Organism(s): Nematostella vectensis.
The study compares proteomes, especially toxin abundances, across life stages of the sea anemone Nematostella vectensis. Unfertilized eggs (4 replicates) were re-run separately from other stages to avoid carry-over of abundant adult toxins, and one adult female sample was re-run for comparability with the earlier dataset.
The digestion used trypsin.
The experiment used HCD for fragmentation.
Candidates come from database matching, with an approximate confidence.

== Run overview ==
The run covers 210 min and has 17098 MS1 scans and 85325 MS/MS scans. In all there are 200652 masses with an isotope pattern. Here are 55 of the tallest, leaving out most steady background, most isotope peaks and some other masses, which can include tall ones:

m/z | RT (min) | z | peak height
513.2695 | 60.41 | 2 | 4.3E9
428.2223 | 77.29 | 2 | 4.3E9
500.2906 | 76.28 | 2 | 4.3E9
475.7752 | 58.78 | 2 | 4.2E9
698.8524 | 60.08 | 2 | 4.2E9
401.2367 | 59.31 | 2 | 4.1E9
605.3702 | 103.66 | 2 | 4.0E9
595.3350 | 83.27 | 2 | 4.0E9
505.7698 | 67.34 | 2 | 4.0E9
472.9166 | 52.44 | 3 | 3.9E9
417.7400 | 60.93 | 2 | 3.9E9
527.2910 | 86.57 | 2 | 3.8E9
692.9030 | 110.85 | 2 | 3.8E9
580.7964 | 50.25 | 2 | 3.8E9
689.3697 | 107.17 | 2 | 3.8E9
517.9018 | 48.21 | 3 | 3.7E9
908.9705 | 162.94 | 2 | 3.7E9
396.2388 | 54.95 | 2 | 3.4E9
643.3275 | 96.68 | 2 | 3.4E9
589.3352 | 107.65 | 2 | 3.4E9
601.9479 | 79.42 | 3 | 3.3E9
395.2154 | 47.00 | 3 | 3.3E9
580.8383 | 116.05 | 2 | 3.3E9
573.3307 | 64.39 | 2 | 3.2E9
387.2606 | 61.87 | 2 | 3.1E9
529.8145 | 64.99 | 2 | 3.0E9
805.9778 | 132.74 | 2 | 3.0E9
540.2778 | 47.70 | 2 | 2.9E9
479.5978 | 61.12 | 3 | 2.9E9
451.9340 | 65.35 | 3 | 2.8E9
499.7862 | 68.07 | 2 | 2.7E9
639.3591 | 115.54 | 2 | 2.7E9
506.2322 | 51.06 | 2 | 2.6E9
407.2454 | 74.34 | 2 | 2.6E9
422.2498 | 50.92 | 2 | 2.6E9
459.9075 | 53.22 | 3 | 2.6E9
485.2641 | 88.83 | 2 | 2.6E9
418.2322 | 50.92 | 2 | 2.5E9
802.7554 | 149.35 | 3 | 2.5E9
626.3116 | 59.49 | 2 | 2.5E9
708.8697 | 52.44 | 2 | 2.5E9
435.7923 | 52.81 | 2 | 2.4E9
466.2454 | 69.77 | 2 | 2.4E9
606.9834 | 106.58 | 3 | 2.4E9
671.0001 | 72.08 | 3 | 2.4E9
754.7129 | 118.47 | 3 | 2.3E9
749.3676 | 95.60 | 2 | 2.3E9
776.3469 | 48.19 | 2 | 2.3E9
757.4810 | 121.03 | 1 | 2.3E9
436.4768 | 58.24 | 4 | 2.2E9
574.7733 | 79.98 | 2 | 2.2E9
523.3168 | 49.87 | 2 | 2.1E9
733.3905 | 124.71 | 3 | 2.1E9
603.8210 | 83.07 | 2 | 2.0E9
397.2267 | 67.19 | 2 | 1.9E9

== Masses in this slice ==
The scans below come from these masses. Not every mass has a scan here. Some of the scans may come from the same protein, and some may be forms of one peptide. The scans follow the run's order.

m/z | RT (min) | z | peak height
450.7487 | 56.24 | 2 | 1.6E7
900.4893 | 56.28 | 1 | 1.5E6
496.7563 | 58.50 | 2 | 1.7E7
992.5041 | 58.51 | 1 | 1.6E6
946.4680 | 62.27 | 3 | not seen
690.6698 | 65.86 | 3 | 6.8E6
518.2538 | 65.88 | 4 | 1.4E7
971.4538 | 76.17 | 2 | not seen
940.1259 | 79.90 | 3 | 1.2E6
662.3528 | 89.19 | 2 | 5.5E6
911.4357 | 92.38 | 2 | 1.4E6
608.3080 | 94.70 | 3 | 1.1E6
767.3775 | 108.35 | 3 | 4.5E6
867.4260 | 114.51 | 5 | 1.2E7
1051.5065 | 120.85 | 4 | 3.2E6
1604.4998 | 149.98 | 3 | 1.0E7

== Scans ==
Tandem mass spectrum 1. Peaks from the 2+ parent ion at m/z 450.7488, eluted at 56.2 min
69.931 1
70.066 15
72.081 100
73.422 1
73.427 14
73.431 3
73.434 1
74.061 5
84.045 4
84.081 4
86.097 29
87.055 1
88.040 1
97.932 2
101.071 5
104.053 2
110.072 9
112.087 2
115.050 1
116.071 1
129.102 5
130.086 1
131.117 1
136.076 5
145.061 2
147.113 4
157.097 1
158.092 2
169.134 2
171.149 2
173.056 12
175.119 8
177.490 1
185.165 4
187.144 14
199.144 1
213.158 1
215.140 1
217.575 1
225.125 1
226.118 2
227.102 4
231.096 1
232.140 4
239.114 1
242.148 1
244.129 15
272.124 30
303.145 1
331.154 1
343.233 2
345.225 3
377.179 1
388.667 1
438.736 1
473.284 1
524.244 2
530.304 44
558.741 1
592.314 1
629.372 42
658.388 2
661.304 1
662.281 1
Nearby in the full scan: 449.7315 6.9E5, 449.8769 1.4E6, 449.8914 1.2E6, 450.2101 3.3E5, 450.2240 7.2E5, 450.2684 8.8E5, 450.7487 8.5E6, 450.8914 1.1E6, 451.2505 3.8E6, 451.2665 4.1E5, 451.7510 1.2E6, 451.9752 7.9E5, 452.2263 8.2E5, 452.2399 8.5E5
Potential peptides:
1. DGVVGQLGR (prob. 99%)
Peak identities: imm V 72.081, y5 530.304, y6 629.372, b3 272.124, imm L/I 86.097, a3 244.129, b2 173.056, y1 175.119, imm Q 101.071, int GV-CO 129.102, imm Q-NH3 84.045, y2 232.140, y3 345.225, int VV-CO 171.149, a2 145.061, imm R-NH3 112.087, y1-NH3 158.092, y4 473.284, a1 88.040, int GV 157.097, int QL 242.148, int VV 199.144

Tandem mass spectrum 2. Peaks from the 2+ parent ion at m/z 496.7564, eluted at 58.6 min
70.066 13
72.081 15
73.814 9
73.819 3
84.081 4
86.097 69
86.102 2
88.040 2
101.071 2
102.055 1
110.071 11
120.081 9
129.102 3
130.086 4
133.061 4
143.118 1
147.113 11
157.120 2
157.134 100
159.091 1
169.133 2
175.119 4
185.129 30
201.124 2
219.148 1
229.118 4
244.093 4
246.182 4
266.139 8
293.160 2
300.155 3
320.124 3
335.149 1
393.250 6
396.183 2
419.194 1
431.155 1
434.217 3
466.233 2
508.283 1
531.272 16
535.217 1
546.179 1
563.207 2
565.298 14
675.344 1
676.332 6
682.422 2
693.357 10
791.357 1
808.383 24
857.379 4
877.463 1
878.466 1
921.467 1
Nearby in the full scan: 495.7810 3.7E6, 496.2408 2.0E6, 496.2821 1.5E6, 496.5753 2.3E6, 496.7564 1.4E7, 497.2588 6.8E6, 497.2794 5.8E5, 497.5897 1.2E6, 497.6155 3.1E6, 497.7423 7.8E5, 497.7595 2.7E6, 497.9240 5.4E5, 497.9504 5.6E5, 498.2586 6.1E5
Potential peptides:
1. ALDQGDFVK (prob. 99%)
Peak identities: a2 157.134, imm L/I 86.097, b2 185.129, y7 808.383, imm V 72.081, y5 565.298, y1 147.113, y6 693.357, imm F 120.081, y6-NH3 676.332, y3 393.250, y1-NH3 130.086, int LD 229.118, int DQ 244.093, y2 246.182, imm K-NH3 84.081, b3 300.155, int GDF 320.124, y1-H2O 129.102, imm Q 101.071, imm D 88.040, int LD-CO 201.124, y7-NH3^2+ 396.183, int GDFV 419.194, y7-NH3 791.357, y8 921.467, y6-H2O 675.344

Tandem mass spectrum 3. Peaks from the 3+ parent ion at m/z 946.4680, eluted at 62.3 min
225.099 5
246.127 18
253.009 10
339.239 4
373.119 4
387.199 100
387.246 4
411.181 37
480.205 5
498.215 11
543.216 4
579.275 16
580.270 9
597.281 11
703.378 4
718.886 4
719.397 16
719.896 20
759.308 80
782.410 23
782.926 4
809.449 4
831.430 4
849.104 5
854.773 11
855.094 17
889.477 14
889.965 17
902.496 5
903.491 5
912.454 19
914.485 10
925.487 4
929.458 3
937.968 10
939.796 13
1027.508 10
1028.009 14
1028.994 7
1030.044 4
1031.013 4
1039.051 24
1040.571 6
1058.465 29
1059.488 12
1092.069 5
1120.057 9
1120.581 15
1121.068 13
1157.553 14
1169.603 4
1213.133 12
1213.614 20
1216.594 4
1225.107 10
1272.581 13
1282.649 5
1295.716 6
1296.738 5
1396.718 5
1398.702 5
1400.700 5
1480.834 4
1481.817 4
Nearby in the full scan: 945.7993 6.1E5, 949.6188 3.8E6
Potential peptides:
1. C(cam)LHSVGKPLKEGEKDVLWPC(cam)DPDR at M+2 (prob. 90%)
Peak identities: y3 387.199, y6 759.308, b3 411.181, y8 1058.465, b18^2+ 1039.051, b7 782.410, a2 246.127, y9^2+ 579.275, y17^2+ iso1 1028.009, b16^2+ 889.477, y9 1157.553, y10 1272.581, parent-H2O^3+ 939.796, y21^2+ 1213.133, b5 597.281, b4 498.215, y17^2+ 1027.508, b21^2+ 1225.107, y19^2+ 1120.057, b4-H2O 480.205, int HS 225.099, b21-NH3^2+ 1216.594, int KPL 339.239, b18-H2O^2+ 1030.044, b15-NH3^2+ 831.430, y20^2+ 1169.603, int PC(cam)D 373.119

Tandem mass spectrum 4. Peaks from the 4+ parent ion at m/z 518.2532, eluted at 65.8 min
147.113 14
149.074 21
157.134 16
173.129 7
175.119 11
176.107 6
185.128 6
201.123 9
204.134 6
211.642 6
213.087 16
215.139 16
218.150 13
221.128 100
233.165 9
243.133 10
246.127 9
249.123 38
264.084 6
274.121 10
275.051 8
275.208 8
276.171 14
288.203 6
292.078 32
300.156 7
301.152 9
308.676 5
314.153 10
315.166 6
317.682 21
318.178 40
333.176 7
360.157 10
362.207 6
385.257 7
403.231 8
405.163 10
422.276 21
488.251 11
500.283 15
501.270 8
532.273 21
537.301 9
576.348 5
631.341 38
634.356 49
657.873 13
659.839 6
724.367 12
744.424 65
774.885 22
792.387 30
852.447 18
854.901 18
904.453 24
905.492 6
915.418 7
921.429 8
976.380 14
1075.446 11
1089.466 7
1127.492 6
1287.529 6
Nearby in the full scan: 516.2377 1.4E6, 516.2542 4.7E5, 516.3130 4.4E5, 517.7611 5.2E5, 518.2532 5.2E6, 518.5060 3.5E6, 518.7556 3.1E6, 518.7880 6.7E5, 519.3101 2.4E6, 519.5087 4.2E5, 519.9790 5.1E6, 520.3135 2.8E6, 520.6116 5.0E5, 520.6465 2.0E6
Potential peptides:
1. TFIC(cam)TENERDAVPDFKK (prob. 99%)
Peak identities: a2 221.128, y5 634.356, b2 249.123, y13^2+ 774.885, y3 422.276, y5^2+ 317.682, y14^2+ 854.901, y1 147.113, y12^2+ 724.367, int PDFK 488.251, int PDF 360.157, y4 537.301, y2 275.208, y3^2+ 211.642, b3 362.207, y11^2+ 659.839, y5-H2O^2+ 308.676

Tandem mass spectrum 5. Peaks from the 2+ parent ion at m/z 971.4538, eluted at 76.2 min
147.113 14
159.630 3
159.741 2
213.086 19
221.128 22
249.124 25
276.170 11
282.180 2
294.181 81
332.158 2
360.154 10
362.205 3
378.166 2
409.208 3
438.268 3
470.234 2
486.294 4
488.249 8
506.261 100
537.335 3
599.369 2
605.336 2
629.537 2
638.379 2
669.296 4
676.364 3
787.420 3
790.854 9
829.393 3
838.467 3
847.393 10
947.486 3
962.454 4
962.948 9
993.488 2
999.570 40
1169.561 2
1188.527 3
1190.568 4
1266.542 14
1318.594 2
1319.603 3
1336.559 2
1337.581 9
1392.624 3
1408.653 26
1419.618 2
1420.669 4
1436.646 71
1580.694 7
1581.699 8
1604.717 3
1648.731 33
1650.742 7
Against scan 4, the neutral mass is about 128.09 Da lighter. Recurring here: scan 4's b2, b3 and y1. Shifted by that mass, divided by the ion's charge: that scan's y3 to 294.181 (y2 here), y4 to 409.208 (y3 here), y5 to 506.261 (y4 here), y14^2+ to 790.854 (y13^2+ here).
Potential peptides:
1. TFIC(cam)TENERDAVPDFK (prob. 99%)
Peak identities: y4 506.261, y2 294.181, b12 1436.646, b14 1648.731, a12 1408.653, b2 249.124, a2 221.128, int PD 213.086, y1 147.113, b10 1266.542, y2-H2O 276.170, int PDF 360.154, y14^2+ 847.393, b11 1337.581, parent-NH3^2+ 962.948, y13^2+ 790.854, y4-H2O 488.249, y13 iso1 1581.699, y13 1580.694, y12 1420.669, y10 1190.568, parent-H2O^2+ 962.454, b11^2+ 669.296, b3 362.205, y3 409.208, y6 676.364, y8 947.486, y11 1319.603, b12-NH3 1419.618, y5 605.336

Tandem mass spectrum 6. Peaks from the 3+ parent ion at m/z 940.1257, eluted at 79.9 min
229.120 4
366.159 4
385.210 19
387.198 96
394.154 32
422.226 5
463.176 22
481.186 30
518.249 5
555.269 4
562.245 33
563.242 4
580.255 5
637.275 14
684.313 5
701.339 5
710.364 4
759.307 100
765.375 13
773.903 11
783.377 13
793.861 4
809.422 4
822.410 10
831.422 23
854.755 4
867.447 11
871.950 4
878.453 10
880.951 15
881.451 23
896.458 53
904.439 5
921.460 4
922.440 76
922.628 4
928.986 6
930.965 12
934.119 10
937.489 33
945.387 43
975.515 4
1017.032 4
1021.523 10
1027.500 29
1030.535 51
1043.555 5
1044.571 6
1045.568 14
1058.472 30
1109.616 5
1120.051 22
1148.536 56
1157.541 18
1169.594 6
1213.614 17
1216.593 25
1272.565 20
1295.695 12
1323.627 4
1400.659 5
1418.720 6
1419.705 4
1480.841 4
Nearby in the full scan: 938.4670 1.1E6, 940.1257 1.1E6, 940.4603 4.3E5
Potential peptides:
1. C(pyrocam)LHSVGKPLKEGEKDVLWPC(cam)DPDR (prob. 70%)
Peak identities: y6 759.307, y3 387.198, y15^2+ 922.440, b18^2+ 1030.535, y7 945.387, b5-H2O 562.245, b17^2+ 937.489, b3 394.154, b4 481.186, y8 1058.472, y17^2+ 1027.500, b21^2+ 1216.593, b16^2+ iso1 881.451, b15^2+ 831.422, y19^2+ 1120.051, b4-H2O 463.176, y10 1272.565, y9 1157.541, b16^2+ 880.951, b6 637.275, b7 765.375, b14^2+ 773.903, parent-H2O^3+ 934.119, b15-H2O^2+ 822.410, b18-H2O^2+ 1021.523, b17-NH3^2+ 928.986, y20^2+ 1169.594, b13 1418.720, b5 580.255, y11 1400.659, b13-NH3^2+ 701.339, a3 366.159, y13^2+ 793.861, b9 975.515, b16-H2O^2+ 871.950

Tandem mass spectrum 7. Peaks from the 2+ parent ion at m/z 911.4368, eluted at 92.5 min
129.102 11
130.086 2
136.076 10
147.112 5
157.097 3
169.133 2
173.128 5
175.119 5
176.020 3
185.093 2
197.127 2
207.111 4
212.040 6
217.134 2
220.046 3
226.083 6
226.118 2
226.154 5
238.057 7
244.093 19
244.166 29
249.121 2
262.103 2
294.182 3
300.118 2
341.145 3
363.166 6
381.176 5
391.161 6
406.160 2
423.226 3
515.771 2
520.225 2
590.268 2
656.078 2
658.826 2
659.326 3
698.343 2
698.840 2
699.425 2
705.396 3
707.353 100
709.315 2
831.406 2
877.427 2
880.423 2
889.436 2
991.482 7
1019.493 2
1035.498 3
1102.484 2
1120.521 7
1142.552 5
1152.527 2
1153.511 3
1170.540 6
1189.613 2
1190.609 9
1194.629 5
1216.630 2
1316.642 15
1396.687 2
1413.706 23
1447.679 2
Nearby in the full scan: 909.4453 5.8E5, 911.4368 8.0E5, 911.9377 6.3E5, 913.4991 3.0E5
Potential peptides:
1. SSSFPPVENGDFNSLPK (prob. 99%)
Peak identities: y13^2+ 707.353, y2 244.166, y13 1413.706, b3-H2O 244.093, y12 1316.642, y1-H2O 129.102, y10 1120.521, y9 991.482, b4-H2O 391.161, y2-H2O 226.154, y1 147.112, int PPVE 423.226, y12^2+ iso1 659.326, y6 705.396, int PPV 294.182, y12^2+ 658.826, y13-NH3^2+ 698.840, y13-NH3 1396.687, b3 262.103, y13-H2O^2+ 698.343, int PV-CO 169.133, int PV 197.127, y1-NH3 130.086

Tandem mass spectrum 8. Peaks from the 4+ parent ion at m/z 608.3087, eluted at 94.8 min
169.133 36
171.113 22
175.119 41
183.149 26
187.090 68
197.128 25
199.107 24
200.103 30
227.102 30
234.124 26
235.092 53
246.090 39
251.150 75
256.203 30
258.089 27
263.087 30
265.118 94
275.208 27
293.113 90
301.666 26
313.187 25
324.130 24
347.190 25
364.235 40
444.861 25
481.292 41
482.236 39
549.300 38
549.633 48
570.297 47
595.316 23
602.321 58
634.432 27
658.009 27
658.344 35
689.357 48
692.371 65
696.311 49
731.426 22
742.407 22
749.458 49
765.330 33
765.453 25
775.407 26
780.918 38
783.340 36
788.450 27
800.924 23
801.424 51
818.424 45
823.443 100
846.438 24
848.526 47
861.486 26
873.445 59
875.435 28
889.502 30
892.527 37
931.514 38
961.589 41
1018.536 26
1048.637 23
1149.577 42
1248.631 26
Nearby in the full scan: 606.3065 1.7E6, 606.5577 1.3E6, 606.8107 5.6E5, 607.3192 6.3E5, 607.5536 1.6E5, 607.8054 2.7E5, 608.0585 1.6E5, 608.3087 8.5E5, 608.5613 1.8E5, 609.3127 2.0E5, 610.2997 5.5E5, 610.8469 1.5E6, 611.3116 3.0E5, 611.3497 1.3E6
Potential peptides:
1. IHIC(cam)DGSPEENQSLVDFLVKK at M+2 (prob. 60%)
2. IHIC(cam)DGSPEEN(deam)QSLVDFLVKK at M+1 (prob. 30%)
3. IHIC(cam)DGSPEENQ(deam)SLVDFLVKK at M+1 (prob. 5%)
Peak identities, taking the likeliest candidate: y14^2+ 823.443, b2 251.150, y6 749.458, b6 696.311, y14^3+ iso1 549.633, y7 848.526, y20-NH3^2+ 1149.577, b3 364.235, y14^3+ 549.300, b7 783.340, b7-H2O 765.330, y5 634.432, y2 275.208, y9 1048.637

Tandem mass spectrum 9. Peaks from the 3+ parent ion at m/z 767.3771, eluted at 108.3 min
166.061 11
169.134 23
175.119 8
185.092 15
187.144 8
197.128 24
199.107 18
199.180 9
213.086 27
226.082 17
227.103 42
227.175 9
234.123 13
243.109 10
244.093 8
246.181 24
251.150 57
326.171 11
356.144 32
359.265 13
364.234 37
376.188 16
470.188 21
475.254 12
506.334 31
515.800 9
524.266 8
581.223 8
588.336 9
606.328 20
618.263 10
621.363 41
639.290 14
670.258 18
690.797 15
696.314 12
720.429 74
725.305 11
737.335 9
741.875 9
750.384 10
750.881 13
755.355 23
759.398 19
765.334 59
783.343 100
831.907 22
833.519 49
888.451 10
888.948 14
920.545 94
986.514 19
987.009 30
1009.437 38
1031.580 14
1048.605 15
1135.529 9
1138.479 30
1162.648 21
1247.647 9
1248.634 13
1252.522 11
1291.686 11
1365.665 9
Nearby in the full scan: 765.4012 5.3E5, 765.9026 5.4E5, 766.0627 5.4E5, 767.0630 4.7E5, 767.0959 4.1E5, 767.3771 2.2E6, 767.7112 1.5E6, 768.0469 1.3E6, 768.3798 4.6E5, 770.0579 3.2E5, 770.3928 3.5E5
Potential peptides:
1. IHIC(cam)DGSPEENQSLVDFLVK (prob. 99%)
Peak identities: b7 783.343, y8 920.545, y6 720.429, b7-H2O 765.334, b2 251.150, y7 833.519, int PE 227.103, y5 621.363, b9 1009.437, b3 364.234, int PEE 356.144, y4 506.334, b10 1138.479, y2 246.181, a7 755.355, int PEEN 470.188, y10 1162.648, y13^2+ 759.398, int PE-CO 199.107, int EN-H2O 226.082, int DFL 376.188, y9 1048.605, int SP 185.092, b12^2+ 690.797, b5 639.290, y9-NH3 1031.580, y3 359.265, y13-NH3^2+ 750.881, int LVDF 475.254, b6 696.314, y11 1291.686, b11 1252.522, b13-H2O^2+ 725.305, int NQ 243.109, y13-H2O^2+ 750.384, y9-H2O^2+ 515.800, int EN 244.093, b4 524.266

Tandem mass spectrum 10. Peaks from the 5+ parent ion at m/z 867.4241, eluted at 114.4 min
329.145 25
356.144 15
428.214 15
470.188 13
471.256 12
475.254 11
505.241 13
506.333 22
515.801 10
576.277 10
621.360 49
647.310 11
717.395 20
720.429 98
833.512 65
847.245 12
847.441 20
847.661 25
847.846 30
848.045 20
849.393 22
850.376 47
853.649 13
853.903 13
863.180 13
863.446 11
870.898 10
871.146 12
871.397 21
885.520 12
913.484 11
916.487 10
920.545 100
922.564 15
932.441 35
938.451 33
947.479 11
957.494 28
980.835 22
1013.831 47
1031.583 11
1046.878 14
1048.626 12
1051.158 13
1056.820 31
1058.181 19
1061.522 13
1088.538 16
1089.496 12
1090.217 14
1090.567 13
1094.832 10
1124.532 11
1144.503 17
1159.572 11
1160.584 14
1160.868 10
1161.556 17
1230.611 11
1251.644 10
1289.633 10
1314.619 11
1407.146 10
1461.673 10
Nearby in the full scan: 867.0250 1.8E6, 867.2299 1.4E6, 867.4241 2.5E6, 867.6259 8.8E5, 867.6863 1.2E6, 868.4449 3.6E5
Potential peptides:
1. KVQDFVTENVELC(cam)QPDKIHIC(cam)DGSPEEN(deam)QSLVDFLVK at M+2 (prob. 45%)
2. KVQDFVTENVELC(cam)QPDKIHIC(cam)DGSPEENQSLVDFLVK at M+3 (prob. 25%)
3. KVQDFVTENVELC(cam)QPDKIHIC(cam)DGSPEENQ(deam)SLVDFLVK at M+2 (prob. 10%)
4. KVQDFVTENVELC(cam)Q(deam)PDKIHIC(cam)DGSPEENQSLVDFLVK at M+2 (prob. 10%)
Peak identities, taking the likeliest candidate: y8 920.545, y6 720.429, y7 833.512, y5 621.360, b24^3+ 938.451, b27^3+ 1056.820, y4 506.333, b6 717.395, int PEE 356.144, b10 1160.584, b9 1061.522, b4 471.256, y9-NH3 1031.583, int LVDF 475.254, b8 947.479, b11 1289.633, b24^2+ 1407.146, y9-H2O^2+ 515.801

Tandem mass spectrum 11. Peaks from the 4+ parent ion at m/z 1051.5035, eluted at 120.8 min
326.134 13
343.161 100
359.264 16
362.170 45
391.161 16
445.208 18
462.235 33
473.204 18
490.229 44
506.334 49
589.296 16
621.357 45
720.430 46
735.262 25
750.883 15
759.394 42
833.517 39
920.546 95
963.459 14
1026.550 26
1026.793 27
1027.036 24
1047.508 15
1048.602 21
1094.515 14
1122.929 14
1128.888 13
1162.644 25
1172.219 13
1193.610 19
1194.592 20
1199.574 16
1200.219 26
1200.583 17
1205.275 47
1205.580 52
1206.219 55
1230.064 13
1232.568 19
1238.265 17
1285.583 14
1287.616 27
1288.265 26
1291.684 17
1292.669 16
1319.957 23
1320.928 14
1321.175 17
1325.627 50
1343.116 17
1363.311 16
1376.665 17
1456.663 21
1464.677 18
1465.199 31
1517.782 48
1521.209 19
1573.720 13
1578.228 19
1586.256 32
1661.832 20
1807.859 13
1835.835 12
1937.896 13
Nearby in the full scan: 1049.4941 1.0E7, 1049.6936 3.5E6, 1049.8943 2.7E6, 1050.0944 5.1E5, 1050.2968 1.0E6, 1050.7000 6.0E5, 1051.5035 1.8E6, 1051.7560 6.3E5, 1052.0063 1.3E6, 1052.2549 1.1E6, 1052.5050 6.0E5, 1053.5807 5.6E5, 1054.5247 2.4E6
Potential peptides:
1. VQDFVTENVELC(cam)Q(deam)PDKIHIC(cam)DGSPEENQSLVDFLVK (prob. 25%)
2. VQDFVTEN(deam)VELC(cam)QPDKIHIC(cam)DGSPEENQSLVDFLVK (prob. 15%)
3. VQDFVTENVELC(cam)QPDKIHIC(cam)DGSPEENQSLVDFLVK at M+1 (prob. 15%)
Peak identities, taking the likeliest candidate: b3 343.161, y8 920.546, y31^3+ 1205.580, y4 506.334, y13 1517.782, y6 720.430, y5 621.357, int DFV 362.170, b4 490.229, y13^2+ 759.394, y7 833.517, a4 462.235, y27^2+ 1586.256, y25^2+ 1465.199, y33^3+ 1287.616, y10 1162.644, b34^3+ 1319.957, b25^2+ 1456.663, y9 1048.602, y15 1661.832, b27^2+ 1578.228, b4-NH3 473.204, y11 1291.684, y24-NH3^2+ 1376.665, y3 359.264, int QDF 391.161, b5 589.296, y13-NH3^2+ 750.883, b3-NH3 326.134, y29^3+ 1128.888, y31^2+ 1807.859

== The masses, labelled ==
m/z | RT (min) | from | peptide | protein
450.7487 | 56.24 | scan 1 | DGVVGQLGR | phosphoenolpyruvate carboxykinase (GTP) (A7S418)
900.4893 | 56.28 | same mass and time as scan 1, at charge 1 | DGVVGQLGR | phosphoenolpyruvate carboxykinase (GTP) (A7S418)
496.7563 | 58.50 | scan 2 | ALDQGDFVK | phosphoenolpyruvate carboxykinase (GTP) (A7S418)
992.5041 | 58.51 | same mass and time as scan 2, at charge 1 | ALDQGDFVK | phosphoenolpyruvate carboxykinase (GTP) (A7S418)
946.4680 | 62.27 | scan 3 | C(cam)LHSVGKPLKEGEKDVLWPC(cam)DPDR at M+2 | phosphoenolpyruvate carboxykinase (GTP) (A7S418)
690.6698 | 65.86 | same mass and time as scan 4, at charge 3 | TFIC(cam)TENERDAVPDFKK | phosphoenolpyruvate carboxykinase (GTP) (A7S418)
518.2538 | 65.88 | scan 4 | TFIC(cam)TENERDAVPDFKK | phosphoenolpyruvate carboxykinase (GTP) (A7S418)
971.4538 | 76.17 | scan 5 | TFIC(cam)TENERDAVPDFK | phosphoenolpyruvate carboxykinase (GTP) (A7S418)
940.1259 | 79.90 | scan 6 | C(pyrocam)LHSVGKPLKEGEKDVLWPC(cam)DPDR (uncertain) | phosphoenolpyruvate carboxykinase (GTP) (A7S418), if the peptide is right
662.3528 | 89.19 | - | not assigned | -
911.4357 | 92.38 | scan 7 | SSSFPPVENGDFNSLPK | phosphoenolpyruvate carboxykinase (GTP) (A7S418)
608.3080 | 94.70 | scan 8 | IHIC(cam)DGSPEENQSLVDFLVKK at M+2 (uncertain) | phosphoenolpyruvate carboxykinase (GTP) (A7S418)
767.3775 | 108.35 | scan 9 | IHIC(cam)DGSPEENQSLVDFLVK | phosphoenolpyruvate carboxykinase (GTP) (A7S418)
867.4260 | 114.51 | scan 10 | KVQDFVTENVELC(cam)QPDKIHIC(cam)DGSPEEN(deam)QSLVDFLVK at M+2 (uncertain) | phosphoenolpyruvate carboxykinase (GTP) (A7S418)
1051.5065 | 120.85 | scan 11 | VQDFVTENVELC(cam)Q(deam)PDKIHIC(cam)DGSPEENQSLVDFLVK (only a guess) | phosphoenolpyruvate carboxykinase (GTP) (A7S418), if the peptide is right
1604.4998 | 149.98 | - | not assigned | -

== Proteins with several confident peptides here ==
- Scans 1, 2, 3, 4, 5, 7, 8, 9 and 10: 9 peptides of phosphoenolpyruvate carboxykinase (GTP) (NEMVEDRAFT_v1g103590, A7S418). These scans cover residues 2-56, 85-101, 104-112 and 180-212 of its 622 residues. Scans 6 and 11 may belong here too.